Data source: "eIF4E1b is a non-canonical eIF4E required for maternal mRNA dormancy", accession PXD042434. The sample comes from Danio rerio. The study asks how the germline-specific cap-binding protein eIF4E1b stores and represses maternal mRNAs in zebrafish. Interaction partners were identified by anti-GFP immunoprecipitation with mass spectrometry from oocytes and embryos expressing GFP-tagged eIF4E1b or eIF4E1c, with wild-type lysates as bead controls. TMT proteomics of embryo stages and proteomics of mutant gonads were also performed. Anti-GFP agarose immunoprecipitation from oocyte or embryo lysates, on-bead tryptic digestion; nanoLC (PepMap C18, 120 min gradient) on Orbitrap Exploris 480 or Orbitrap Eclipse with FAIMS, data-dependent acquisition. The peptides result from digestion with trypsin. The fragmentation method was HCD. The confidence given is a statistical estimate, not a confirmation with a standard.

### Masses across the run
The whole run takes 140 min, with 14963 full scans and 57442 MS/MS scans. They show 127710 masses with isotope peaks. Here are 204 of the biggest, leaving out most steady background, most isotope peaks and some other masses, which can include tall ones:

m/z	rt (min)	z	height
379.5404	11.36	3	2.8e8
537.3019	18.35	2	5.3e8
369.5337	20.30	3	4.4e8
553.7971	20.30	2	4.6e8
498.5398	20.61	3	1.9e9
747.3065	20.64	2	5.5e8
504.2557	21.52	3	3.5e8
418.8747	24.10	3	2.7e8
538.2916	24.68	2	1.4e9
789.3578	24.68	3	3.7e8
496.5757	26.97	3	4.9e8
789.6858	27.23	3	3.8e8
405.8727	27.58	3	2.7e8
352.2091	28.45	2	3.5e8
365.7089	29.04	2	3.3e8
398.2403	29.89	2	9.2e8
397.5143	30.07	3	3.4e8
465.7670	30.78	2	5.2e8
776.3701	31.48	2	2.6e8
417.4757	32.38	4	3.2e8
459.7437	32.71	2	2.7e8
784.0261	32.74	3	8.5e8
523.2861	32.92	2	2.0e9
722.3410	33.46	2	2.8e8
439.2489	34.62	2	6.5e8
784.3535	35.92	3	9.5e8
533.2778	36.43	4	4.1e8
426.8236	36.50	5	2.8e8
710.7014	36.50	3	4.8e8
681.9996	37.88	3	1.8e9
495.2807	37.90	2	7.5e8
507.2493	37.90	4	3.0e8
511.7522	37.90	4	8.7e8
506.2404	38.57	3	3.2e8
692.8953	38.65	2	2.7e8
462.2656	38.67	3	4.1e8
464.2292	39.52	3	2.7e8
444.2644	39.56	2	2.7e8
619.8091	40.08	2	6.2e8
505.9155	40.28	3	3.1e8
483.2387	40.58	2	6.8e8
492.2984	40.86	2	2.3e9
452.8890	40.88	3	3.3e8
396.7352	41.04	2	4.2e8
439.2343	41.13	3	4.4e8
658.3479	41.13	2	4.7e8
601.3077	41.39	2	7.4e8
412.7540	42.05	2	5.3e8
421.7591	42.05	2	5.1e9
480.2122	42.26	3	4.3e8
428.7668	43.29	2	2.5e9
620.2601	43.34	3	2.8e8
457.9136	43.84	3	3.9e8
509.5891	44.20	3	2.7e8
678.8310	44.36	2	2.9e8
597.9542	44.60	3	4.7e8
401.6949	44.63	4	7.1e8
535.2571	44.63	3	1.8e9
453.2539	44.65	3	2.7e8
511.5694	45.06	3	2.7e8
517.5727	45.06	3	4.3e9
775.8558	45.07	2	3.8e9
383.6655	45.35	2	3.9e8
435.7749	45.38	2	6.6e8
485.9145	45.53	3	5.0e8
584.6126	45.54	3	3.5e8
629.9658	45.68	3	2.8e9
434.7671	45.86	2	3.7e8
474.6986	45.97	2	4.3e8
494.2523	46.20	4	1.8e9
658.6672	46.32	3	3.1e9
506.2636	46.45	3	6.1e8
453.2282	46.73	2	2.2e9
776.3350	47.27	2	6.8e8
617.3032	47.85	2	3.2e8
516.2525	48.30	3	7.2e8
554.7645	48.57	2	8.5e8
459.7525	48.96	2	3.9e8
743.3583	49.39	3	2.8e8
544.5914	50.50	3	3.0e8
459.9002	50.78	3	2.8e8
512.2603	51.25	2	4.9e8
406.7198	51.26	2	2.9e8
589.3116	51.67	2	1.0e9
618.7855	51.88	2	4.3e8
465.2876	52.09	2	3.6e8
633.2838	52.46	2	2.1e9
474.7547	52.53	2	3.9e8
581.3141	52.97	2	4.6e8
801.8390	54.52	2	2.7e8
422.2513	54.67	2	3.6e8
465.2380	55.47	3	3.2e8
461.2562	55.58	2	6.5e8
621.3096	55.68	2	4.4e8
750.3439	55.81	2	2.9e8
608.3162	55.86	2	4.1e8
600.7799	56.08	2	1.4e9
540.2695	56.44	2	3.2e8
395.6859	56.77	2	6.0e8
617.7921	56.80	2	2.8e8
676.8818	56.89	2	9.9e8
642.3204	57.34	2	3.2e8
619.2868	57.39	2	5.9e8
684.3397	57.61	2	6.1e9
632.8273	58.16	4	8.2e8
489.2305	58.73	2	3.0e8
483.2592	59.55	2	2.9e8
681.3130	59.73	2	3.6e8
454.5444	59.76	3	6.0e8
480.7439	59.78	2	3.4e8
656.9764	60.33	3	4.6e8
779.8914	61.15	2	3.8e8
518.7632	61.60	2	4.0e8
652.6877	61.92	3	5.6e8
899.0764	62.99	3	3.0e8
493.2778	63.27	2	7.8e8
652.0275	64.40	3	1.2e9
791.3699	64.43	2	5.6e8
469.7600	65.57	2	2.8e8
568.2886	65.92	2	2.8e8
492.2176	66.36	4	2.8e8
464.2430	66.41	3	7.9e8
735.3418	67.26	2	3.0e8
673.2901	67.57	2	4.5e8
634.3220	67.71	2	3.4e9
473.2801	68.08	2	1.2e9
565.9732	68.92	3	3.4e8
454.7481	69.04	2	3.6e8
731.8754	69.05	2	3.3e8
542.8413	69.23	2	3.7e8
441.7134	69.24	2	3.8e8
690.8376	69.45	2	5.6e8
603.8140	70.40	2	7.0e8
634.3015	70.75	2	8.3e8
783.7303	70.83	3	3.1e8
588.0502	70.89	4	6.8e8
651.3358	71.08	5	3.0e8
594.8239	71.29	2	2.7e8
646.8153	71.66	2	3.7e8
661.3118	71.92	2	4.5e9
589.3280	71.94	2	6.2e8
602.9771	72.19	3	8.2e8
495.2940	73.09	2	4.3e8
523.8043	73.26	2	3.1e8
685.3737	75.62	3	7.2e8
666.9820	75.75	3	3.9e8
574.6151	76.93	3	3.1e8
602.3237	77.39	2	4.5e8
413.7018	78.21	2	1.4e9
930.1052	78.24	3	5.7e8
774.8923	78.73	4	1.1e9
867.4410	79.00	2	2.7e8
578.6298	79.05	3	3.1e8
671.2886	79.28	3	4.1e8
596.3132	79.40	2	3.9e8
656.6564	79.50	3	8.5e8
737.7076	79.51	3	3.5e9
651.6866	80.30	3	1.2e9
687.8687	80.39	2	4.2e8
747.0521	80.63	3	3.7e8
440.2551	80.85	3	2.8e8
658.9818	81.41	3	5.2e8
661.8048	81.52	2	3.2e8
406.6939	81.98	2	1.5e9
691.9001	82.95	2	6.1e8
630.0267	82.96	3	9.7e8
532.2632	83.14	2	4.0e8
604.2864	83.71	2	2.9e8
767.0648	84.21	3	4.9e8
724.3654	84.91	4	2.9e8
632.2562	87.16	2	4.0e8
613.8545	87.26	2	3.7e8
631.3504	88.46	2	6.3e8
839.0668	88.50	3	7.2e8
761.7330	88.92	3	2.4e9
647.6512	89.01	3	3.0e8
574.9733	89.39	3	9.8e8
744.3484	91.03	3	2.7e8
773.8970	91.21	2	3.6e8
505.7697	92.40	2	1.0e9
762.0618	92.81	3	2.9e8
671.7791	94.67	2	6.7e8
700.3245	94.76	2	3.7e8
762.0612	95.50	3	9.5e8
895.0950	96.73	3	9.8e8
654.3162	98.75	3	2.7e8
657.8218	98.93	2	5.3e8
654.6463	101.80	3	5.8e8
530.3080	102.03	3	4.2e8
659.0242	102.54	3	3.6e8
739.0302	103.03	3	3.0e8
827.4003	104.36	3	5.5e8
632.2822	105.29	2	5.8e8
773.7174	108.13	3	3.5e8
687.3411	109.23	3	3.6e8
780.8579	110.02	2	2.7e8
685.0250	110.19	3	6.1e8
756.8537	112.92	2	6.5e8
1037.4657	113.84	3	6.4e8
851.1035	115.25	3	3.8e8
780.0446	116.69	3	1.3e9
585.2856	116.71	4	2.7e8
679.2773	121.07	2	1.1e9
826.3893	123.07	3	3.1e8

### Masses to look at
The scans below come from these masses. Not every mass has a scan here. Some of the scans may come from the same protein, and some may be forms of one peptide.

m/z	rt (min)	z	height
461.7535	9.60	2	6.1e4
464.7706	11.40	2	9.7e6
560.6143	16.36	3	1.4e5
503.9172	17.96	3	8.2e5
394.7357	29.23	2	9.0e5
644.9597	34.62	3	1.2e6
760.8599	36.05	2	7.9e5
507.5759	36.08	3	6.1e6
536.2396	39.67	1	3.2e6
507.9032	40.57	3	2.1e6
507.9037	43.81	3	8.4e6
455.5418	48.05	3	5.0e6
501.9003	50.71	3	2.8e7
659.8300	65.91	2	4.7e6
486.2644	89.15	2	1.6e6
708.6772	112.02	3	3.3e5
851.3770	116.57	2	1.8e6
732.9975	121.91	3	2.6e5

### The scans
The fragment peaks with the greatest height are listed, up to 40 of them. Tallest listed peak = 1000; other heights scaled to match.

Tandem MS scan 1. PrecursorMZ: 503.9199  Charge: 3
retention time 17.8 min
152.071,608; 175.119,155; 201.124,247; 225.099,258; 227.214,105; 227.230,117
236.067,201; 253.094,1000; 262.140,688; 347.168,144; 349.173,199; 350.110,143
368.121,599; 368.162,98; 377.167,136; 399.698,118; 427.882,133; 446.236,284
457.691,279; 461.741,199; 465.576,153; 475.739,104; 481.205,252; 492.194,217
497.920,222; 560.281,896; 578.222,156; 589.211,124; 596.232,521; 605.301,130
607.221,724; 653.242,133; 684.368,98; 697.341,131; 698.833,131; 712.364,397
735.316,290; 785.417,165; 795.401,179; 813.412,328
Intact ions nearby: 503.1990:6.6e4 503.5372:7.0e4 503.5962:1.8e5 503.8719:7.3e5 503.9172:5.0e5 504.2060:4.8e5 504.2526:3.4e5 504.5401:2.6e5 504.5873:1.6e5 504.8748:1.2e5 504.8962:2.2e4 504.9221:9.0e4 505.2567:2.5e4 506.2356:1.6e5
Marked peaks: 347.17 y3, 446.24 y4, 560.28 y5, 697.34 y6, 349.17 y6++, 399.70 y7++, 427.88 y11+++, 698.83 y12++, 712.36 b6, 813.41 b7, 475.74 b8++, 795.40 b7-H2O, 201.12 a2, 684.37 a6, 785.42 a7, 497.92 precursor-H2O+++
Putative IDs:
1) IDRPTETHNVGRD (firm, 99%)

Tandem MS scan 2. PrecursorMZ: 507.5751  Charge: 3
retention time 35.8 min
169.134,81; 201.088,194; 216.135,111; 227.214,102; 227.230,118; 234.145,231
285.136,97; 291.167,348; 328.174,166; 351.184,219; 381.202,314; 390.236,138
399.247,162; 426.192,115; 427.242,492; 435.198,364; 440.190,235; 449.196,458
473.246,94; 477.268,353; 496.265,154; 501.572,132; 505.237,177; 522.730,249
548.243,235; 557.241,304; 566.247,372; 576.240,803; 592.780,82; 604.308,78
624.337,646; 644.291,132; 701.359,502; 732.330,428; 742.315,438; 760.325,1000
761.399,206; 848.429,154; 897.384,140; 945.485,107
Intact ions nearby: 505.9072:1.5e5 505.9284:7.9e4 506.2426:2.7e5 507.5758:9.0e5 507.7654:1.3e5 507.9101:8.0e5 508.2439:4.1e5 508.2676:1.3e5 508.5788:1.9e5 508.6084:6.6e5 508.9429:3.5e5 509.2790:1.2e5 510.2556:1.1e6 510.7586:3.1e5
Marked peaks: 234.15 y2, 291.17 y3, 390.24 y4, 477.27 y5, 624.34 y6, 761.40 y7, 381.20 y7++, 848.43 y8, 945.49 y9, 473.25 y9++, 328.17 b3, 427.24 b4, 576.24 b5, 760.33 b7, 897.38 b8, 449.20 b8++, 522.73 b9++, 566.25 b10++, 644.29 b12++, 216.14 y2-H2O, 742.32 b7-H2O, 440.19 b8-H2O++, 557.24 b10-H2O++, 399.25 a4, 548.24 a5, 732.33 a7, 501.57 precursor-H2O+++, 285.14 int(HF)
Putative IDs:
1) RNGVC[+45.9877]PSHFSVGSK (good, 90%)

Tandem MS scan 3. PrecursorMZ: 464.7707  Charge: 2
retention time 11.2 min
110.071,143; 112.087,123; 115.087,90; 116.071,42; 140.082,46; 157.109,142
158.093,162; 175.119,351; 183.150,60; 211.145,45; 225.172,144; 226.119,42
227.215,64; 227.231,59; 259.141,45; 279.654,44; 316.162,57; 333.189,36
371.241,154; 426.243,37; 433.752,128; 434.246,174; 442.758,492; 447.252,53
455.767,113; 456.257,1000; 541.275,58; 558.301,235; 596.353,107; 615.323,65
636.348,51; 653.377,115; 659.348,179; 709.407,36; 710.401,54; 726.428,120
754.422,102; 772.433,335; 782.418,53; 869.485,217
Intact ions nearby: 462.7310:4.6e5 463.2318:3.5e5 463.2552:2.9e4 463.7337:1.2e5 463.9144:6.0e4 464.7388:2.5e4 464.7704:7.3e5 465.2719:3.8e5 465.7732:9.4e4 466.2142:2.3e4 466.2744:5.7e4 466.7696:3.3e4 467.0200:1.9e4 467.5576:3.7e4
Marked peaks: 175.12 y1, 333.19 y3, 558.30 y5, 279.65 y5++, 659.35 y6, 772.43 y7, 371.24 b3, 596.35 b5, 653.38 b6, 754.42 b7, 157.11 y1-H2O, 158.09 y1-NH3, 259.14 y2-NH3, 316.16 y3-NH3, 541.28 y5-NH3, 636.35 b6-NH3, 726.43 a7, 455.77 precursor-H2O++, 456.26 precursor-NH3++, 226.12 int(PQ), 112.09 Imm-R-NH3
Putative IDs:
1) RLTPQGTR (firm, 99%)

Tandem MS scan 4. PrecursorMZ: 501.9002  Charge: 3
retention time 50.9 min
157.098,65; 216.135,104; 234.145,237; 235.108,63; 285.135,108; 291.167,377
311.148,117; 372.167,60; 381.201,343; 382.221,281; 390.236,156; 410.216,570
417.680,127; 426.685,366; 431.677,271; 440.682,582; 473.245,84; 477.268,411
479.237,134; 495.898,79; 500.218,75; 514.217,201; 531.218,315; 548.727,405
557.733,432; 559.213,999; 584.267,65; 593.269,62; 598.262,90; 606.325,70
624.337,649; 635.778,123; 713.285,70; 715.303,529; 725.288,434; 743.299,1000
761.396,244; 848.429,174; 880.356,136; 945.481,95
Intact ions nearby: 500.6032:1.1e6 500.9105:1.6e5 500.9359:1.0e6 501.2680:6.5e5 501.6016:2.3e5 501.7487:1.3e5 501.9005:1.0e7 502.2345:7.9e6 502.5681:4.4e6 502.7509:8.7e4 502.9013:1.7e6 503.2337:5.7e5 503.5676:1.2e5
Marked peaks: 234.15 y2, 291.17 y3, 390.24 y4, 477.27 y5, 624.34 y6, 761.40 y7, 381.20 y7++, 848.43 y8, 945.48 y9, 473.25 y9++, 311.15 b3, 410.22 b4, 559.21 b5, 743.30 b7, 880.36 b8, 440.68 b8++, 514.22 b9++, 557.73 b10++, 635.78 b12++, 216.14 y2-H2O, 606.33 y6-H2O, 725.29 b7-H2O, 431.68 b8-H2O++, 548.73 b10-H2O++, 598.26 b11-H2O++, 382.22 a4, 531.22 a5, 715.30 a7, 495.90 precursor-H2O+++, 157.10 int(GV), 235.11 int(FS), 285.14 int(HF), 372.17 int(SHF)
Putative IDs:
1) RN[-17.0265]GVC[+45.9877]PSHFSVGSK (speculative, 35%)

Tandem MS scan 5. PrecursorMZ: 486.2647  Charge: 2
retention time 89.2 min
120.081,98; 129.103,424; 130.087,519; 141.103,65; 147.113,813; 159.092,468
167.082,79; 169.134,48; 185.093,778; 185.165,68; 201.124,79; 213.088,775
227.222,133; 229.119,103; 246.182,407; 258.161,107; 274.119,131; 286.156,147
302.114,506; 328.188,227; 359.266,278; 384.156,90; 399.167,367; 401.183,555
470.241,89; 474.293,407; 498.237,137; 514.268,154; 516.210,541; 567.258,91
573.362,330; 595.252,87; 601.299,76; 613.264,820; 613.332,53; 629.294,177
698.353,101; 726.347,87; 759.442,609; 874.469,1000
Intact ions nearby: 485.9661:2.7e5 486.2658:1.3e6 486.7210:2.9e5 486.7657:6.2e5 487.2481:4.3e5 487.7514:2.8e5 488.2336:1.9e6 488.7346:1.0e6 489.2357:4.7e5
Marked peaks: 147.11 y1, 246.18 y2, 359.27 y3, 474.29 y4, 573.36 y5, 759.44 y6, 874.47 y7, 213.09 b2, 399.17 b3, 498.24 b4, 613.26 b5, 726.35 b6, 129.10 y1-H2O, 130.09 y1-NH3, 595.25 b5-H2O, 185.09 a2, 470.24 a4, 698.35 a6, 201.12 int(DI-CO), 229.12 int(DI), 258.16 int(WV-CO), 274.12 int(DW-CO), 286.16 int(WV), 302.11 int(DW), 328.19 int(VDI), 401.18 int(DWV), 514.27 int(WVDI), 516.21 int(DWVD), 159.09 Imm-W
Putative IDs:
1) PDWVDIVK (firm, 99%)

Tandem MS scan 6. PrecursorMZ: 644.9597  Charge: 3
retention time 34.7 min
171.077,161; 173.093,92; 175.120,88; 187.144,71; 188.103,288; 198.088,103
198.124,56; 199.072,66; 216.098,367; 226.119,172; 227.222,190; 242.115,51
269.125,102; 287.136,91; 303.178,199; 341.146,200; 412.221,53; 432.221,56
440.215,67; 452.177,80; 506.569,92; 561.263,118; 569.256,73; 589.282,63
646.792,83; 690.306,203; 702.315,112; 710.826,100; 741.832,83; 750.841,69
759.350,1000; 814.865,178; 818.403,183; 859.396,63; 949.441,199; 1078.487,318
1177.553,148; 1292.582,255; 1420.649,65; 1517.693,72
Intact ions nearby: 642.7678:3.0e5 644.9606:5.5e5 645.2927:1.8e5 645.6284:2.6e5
Marked peaks: 175.12 y1, 303.18 y2, 432.22 y3, 561.26 y4, 690.31 y5, 818.40 y6, 949.44 y7, 1078.49 y8, 1177.55 y9, 589.28 y9++, 1292.58 y10, 646.79 y10++, 1420.65 y11, 710.83 y11++, 1517.69 y12, 759.35 y12++, 859.40 y14++, 216.10 b2, 287.14 b3, 702.32 y11-NH3++, 750.84 y12-NH3++, 814.87 y13-H2O++, 198.09 b2-H2O, 199.07 b2-NH3, 269.13 b3-H2O, 188.10 a2, 173.09 int(TA), 198.12 int(PQ-CO), 226.12 int(PQ), 341.15 int(PQD), 440.22 int(PQDV), 569.26 int(PQDVE)
Putative IDs:
1) NTAEPQDVEMKEEEQR (firm, 99%)

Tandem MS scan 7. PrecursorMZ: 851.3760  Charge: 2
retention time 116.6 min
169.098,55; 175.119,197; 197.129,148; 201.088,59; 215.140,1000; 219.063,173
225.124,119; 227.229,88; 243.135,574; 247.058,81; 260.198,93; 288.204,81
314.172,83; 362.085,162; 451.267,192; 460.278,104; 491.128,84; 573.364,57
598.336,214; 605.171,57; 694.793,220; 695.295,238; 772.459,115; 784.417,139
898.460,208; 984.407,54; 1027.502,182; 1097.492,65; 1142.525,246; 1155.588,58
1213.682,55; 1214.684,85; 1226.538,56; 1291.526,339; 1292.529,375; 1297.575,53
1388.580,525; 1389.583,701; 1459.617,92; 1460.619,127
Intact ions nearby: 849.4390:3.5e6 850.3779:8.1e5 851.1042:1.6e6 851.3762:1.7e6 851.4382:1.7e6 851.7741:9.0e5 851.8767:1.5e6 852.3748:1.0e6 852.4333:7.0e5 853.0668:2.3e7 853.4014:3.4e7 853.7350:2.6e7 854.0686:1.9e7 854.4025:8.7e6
Marked peaks: 175.12 y1, 288.20 y2, 451.27 y3, 598.34 y4, 784.42 y5, 898.46 y6, 1027.50 y7, 1142.53 y8, 1291.53 y9, 1388.58 y10, 694.79 y10++, 1459.62 y11, 243.14 b2, 314.17 b3, 225.12 b2-H2O, 215.14 a2, 169.10 int(AP), 219.06 int(PC[+45.9877]-CO), 247.06 int(PC[+45.9877]), 362.09 int(PC[+45.9877]D), 491.13 int(PC[+45.9877]DE), 605.17 int(PC[+45.9877]DEN), 695.30 y10++ isotope, 1292.53 y9 isotope, 1389.58 y10 isotope, 1460.62 y11 isotope
Putative IDs:
1) ELAPC[+45.9877]DENWFYIR (good, 90%)
Another precursor seems to contribute: LEGDSTELHDQIAELQAQIAELK (3+), giving 260.20 y2, 460.28 y4, 573.36 y5, 772.46 y7, 1213.68 y11

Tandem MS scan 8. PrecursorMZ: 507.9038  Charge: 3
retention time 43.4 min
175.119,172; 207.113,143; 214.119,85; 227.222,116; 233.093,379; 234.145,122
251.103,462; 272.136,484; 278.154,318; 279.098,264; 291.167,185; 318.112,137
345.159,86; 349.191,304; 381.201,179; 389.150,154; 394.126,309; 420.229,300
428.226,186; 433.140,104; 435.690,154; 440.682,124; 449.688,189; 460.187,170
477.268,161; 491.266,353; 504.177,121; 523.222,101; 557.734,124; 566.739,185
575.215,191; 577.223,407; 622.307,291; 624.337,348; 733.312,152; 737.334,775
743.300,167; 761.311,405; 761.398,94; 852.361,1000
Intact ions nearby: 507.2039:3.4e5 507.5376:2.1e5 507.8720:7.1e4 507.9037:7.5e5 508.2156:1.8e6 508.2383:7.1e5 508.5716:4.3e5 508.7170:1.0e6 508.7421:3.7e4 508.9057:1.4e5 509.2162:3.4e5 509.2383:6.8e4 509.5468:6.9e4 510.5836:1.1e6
Against scan 2, the neutral mass is about 0.99 Da heavier. Shared peaks include that scan's y2, y3, y5, y6, y7 and y7++. Moved by the same mass, divided by the ion's charge: scan 2's b4 to 428.23, b5 to 577.22, b7 to 761.31, b8++ to 449.69, b9++ to 523.22.
Marked peaks: 234.15 y2, 291.17 y3, 477.27 y5, 624.34 y6, 761.40 y7, 381.20 y7++, 272.14 b2, 428.23 b4, 577.22 b5, 761.31 b7, 449.69 b8++, 523.22 b9++, 566.74 b10++, 743.30 b7-H2O, 440.68 b8-H2O++, 557.73 b10-H2O++, 733.31 a7
Putative IDs:
1) RN[+0.9840]GVC[+45.9877]PSHFSVGSK (good, 90%)

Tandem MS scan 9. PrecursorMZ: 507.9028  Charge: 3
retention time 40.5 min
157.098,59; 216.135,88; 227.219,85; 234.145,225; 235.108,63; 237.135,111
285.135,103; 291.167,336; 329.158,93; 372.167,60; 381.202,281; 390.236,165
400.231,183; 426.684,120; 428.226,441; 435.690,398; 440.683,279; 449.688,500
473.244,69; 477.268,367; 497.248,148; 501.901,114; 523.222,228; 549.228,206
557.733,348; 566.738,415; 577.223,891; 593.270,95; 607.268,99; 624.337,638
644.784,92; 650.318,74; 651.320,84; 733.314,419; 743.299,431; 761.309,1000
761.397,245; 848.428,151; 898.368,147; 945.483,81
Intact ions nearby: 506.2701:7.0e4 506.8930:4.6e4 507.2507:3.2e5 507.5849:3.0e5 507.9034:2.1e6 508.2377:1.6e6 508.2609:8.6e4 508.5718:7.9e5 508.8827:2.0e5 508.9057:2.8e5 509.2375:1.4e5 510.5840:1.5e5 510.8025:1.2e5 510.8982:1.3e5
Same precursor as scan 8, but 3 min earlier. Recurring here: scan 8's b9++, b10++, y2, y3, y5, y6, y7 and y7++.
Marked peaks: 234.15 y2, 291.17 y3, 390.24 y4, 477.27 y5, 624.34 y6, 761.40 y7, 381.20 y7++, 848.43 y8, 945.48 y9, 473.24 y9++, 329.16 b3, 428.23 b4, 577.22 b5, 761.31 b7, 898.37 b8, 449.69 b8++, 523.22 b9++, 566.74 b10++, 644.78 b12++, 216.14 y2-H2O, 743.30 b7-H2O, 440.68 b8-H2O++, 557.73 b10-H2O++, 607.27 b11-H2O++, 400.23 a4, 549.23 a5, 733.31 a7, 501.90 precursor-H2O+++, 157.10 int(GV), 235.11 int(FS), 285.14 int(HF), 372.17 int(SHF)
Putative IDs:
1) RN[+0.9840]GVC[+45.9877]PSHFSVGSK (good, 90%)

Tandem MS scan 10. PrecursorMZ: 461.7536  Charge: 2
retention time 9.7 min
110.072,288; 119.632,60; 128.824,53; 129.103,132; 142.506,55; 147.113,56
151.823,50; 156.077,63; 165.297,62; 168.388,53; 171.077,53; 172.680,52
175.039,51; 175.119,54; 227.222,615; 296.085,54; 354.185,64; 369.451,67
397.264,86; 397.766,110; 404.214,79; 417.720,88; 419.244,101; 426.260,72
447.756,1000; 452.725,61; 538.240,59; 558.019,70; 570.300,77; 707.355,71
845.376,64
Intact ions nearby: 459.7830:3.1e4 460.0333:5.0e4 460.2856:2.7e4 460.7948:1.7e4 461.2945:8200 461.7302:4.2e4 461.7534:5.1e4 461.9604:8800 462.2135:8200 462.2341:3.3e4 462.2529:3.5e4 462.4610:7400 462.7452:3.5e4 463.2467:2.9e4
Marked peaks: no assignments
Putative IDs: unassigned

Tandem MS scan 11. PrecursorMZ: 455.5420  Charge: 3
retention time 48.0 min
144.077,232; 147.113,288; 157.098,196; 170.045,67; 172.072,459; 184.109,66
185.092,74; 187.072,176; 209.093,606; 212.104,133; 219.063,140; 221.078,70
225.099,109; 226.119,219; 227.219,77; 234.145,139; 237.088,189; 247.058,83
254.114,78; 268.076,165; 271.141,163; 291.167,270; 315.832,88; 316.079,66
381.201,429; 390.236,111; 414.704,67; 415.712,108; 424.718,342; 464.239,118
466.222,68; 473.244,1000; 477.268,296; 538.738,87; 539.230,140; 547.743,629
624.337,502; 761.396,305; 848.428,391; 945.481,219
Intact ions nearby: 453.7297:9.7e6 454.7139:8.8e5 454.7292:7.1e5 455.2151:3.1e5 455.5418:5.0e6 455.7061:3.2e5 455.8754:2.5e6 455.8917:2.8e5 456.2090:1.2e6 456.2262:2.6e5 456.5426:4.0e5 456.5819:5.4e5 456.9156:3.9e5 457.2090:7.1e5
Against scan 2, this peptide measures about 156.10 Da lighter. Shared peaks include scan 2's y4, y5, y6, y7, y7++, y8, y9 and y9++. Moved by the same mass: scan 2's b3 to 172.07 (b2 here), b4 to 271.14 (b3 here).
Marked peaks: 147.11 y1, 234.15 y2, 291.17 y3, 390.24 y4, 477.27 y5, 624.34 y6, 761.40 y7, 381.20 y7++, 848.43 y8, 424.72 y8++, 945.48 y9, 473.24 y9++, 547.74 y10++, 172.07 b2, 271.14 b3, 415.71 y8-H2O++, 464.24 y9-H2O++, 538.74 y10-H2O++, 539.23 y10-NH3++, 254.11 b3-NH3, 144.08 a2, 157.10 int(GV), 185.09 int(PS), 219.06 int(C[+45.9877]P-CO), 225.10 int(SH), 247.06 int(C[+45.9877]P)
Putative IDs:
1) NGVC[+45.9877]PSHFSVGSK (good, 90%)

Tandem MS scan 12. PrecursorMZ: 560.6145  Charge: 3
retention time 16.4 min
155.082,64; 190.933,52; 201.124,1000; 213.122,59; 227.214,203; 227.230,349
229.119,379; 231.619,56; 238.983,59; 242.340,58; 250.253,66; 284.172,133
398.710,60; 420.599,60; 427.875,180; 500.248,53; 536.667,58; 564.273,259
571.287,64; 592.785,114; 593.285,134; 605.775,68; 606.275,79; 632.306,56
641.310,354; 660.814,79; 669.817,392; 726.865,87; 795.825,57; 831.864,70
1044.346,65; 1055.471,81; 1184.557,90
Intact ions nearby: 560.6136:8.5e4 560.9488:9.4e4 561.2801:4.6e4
Marked peaks: 284.17 y2, 500.25 y4, 571.29 y5, 564.27 y10++, 1184.56 y11, 592.79 y11++, 641.31 y12++, 669.82 y13++, 229.12 b2, 632.31 y12-H2O++, 660.81 y13-H2O++, 201.12 a2, 155.08 int(GP), 593.29 y11++ isotope
Putative IDs:
1) DIIGPGPGHQHASEHK (firm, 99%)

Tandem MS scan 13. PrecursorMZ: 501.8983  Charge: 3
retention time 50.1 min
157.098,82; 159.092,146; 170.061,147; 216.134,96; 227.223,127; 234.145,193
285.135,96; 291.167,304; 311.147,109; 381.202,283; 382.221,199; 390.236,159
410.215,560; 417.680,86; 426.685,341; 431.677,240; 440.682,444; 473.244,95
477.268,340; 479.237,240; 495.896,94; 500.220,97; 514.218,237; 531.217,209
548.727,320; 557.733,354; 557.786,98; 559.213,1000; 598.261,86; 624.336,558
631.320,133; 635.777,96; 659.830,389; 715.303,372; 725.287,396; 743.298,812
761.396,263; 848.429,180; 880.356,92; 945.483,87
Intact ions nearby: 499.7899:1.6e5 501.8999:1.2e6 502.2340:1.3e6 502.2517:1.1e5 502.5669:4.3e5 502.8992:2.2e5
Marked peaks: 234.15 y2, 291.17 y3, 390.24 y4, 477.27 y5, 624.34 y6, 761.40 y7, 381.20 y7++, 848.43 y8, 945.48 y9, 473.24 y9++, 311.15 b3, 410.22 b4, 559.21 b5, 743.30 b7, 880.36 b8, 440.68 b8++, 514.22 b9++, 557.73 b10++, 635.78 b12++, 216.13 y2-H2O, 725.29 b7-H2O, 431.68 b8-H2O++, 548.73 b10-H2O++, 598.26 b11-H2O++, 382.22 a4, 531.22 a5, 715.30 a7, 495.90 precursor-H2O+++, 157.10 int(GV), 285.14 int(HF)
Putative IDs:
1) RN[-17.0265]GVC[+45.9877]PSHFSVGSK (speculative, 35%)

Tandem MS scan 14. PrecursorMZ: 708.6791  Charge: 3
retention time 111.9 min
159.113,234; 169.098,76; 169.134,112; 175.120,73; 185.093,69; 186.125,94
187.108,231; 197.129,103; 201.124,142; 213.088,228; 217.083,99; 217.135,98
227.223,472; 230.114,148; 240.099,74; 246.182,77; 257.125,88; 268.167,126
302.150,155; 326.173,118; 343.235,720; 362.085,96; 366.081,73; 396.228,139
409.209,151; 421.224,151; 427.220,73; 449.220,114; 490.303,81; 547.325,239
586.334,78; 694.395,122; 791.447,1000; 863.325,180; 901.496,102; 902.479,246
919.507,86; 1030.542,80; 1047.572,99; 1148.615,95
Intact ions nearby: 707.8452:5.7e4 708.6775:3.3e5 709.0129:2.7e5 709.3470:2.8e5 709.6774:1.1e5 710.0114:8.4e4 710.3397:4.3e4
Marked peaks: 246.18 y2, 343.24 y3, 490.30 y4, 547.33 y5, 694.40 y6, 791.45 y7, 396.23 y7++, 919.51 y8, 1047.57 y9, 1148.62 y10, 187.11 b2, 863.33 b8, 902.48 y8-NH3, 1030.54 y9-NH3, 169.10 b2-H2O, 268.17 b3-H2O, 159.11 a2, 169.13 int(PV-CO), 185.09 int(PD-CO), 197.13 int(PV), 201.12 int(VT), 213.09 int(PD), 217.08 int(TD), 230.11 int(TQ), 257.13 int(QQ), 302.15 int(PFG), 326.17 int(PDL), 362.09 int(DC[+45.9877]P), 366.08 int(TDC[+45.9877]), 427.22 int(PDLT), 449.22 int(PFGF)
Putative IDs:
1) VSVTDC[+45.9877]PDLTQQPFGFPVK (good, 90%)

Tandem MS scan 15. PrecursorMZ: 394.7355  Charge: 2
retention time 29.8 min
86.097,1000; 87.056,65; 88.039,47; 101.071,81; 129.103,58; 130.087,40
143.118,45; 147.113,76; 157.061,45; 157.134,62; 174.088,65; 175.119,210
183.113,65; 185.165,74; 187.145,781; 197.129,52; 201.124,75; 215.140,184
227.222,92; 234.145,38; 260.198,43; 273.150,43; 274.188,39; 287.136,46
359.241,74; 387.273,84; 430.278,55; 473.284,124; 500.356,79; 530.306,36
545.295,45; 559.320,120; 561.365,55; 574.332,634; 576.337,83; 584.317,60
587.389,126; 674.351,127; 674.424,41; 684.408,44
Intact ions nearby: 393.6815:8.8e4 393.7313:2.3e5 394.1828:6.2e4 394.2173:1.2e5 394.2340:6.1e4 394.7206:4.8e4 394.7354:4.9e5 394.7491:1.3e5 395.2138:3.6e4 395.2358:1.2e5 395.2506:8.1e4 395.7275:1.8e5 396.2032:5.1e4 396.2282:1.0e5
Marked peaks: 175.12 y1, 359.24 y3, 473.28 y4, 574.33 y5, 215.14 b2, 197.13 b2-H2O, 187.15 a2, 287.14 int(TNA), 86.10 Imm-L/I, 87.06 Imm-N
Putative IDs:
1) TLTNALR (good, 90%)

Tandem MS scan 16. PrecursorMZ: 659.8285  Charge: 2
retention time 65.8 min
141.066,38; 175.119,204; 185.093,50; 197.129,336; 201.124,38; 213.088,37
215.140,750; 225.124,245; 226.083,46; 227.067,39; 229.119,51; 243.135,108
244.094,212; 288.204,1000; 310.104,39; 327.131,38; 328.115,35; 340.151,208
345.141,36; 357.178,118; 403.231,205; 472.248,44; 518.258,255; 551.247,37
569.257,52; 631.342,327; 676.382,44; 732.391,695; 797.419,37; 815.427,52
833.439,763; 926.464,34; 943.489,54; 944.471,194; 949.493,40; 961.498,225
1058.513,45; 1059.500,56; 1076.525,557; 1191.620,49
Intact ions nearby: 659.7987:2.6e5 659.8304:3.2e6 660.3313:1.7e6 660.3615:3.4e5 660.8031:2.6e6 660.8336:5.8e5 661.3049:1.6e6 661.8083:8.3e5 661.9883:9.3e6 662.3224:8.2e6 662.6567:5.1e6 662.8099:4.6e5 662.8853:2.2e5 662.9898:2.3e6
Marked peaks: 175.12 y1, 288.20 y2, 403.23 y3, 518.26 y4, 631.34 y5, 732.39 y6, 833.44 y7, 961.50 y8, 1076.53 y9, 243.14 b2, 815.43 y7-H2O, 943.49 y8-H2O, 944.47 y8-NH3, 472.25 y8-H2O++, 1058.51 y9-H2O, 1059.50 y9-NH3, 225.12 b2-H2O, 340.15 b3-H2O, 569.26 b5-H2O, 215.14 a2, 201.12 int(LD-CO), 229.12 int(LD), 244.09 int(DQ), 327.13 int(DQT-H2O), 345.14 int(DQT), 357.18 int(LDQ)
Putative IDs:
1) ELDQTTLDDIR (firm, 99%)

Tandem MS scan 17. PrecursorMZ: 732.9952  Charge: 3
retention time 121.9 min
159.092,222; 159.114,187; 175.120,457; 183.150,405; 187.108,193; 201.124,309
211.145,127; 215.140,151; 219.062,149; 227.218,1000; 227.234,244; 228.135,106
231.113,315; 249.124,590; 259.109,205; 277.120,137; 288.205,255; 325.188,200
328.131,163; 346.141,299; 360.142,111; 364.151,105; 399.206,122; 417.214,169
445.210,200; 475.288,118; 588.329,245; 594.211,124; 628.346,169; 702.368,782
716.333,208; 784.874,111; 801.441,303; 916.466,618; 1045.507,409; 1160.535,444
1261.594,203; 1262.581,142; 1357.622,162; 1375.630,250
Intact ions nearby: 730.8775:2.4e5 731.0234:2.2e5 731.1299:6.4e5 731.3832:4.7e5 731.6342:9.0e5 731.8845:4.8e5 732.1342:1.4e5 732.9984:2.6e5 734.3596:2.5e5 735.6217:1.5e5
Marked peaks: 175.12 y1, 288.21 y2, 588.33 y4, 702.37 y5, 801.44 y6, 916.47 y7, 1045.51 y8, 1160.54 y9, 1261.59 y10, 1375.63 y11, 277.12 b2, 364.15 b3, 1357.62 y11-H2O, 784.87 y13-NH3++, 259.11 b2-H2O, 346.14 b3-H2O, 445.21 b4-H2O, 594.21 b5-H2O, 249.12 a2, 159.11 int(SV-CO), 183.15 int(PL-CO), 187.11 int(SV), 211.15 int(PL), 228.14 int(LN), 325.19 int(PLN), 360.14 int(C[+45.9877]PL), 159.09 Imm-W
Putative IDs:
1) EFSVC[+45.9877]PLNTDEDVNNWLR (good, 90%)

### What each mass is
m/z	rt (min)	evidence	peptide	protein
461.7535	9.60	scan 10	not assigned	-
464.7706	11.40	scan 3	RLTPQGTR	rps19
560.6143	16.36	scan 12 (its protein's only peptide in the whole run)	DIIGPGPGHQHASEHK	naa30 (rests on one peptide)
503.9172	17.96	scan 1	IDRPTETHNVGRD	zgc:85789
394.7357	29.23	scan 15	TLTNALR	psmd3
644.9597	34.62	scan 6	NTAEPQDVEMKEEEQR	psmd3
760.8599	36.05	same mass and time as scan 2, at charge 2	RNGVC[+45.9877]PSHFSVGSK	rps19
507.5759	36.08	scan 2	RNGVC[+45.9877]PSHFSVGSK	rps19
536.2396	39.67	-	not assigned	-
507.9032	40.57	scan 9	RN[+0.9840]GVC[+45.9877]PSHFSVGSK	rps19
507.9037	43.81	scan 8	RN[+0.9840]GVC[+45.9877]PSHFSVGSK	rps19
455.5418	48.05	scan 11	NGVC[+45.9877]PSHFSVGSK	rps19
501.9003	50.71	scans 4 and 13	RN[-17.0265]GVC[+45.9877]PSHFSVGSK (only a guess)	rps19, if the peptide is right
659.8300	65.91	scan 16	ELDQTTLDDIR	psmd3
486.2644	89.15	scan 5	PDWVDIVK	rps19
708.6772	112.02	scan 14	VSVTDC[+45.9877]PDLTQQPFGFPVK	zgc:85789
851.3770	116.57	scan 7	ELAPC[+45.9877]DENWFYIR	rps19
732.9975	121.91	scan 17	EFSVC[+45.9877]PLNTDEDVNNWLR	zgc:85789

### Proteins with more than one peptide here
- Scans 1, 14 and 17: 3 peptides of Ester hydrolase C11orf54 homolog (zgc:85789, Q6NWE0). These scans cover residues 37-55, 226-243 and 307-319 of its 319 residues.
- Scans 2, 3, 5, 7, 8, 9 and 11: 5 peptides of Small ribosomal subunit protein eS19 (rps19, A0A0R4IJ49). These scans cover residues 38-45, 51-63, 91-104 and 129-136 of its 152 residues. Scans 4 and 13 may belong here too.
- Scans 6, 15 and 16: 3 peptides of 26S proteasome non-ATPase regulatory subunit 3 (psmd3, Q6NYV1). These scans cover residues 16-31, 35-45 and 277-283 of its 503 residues.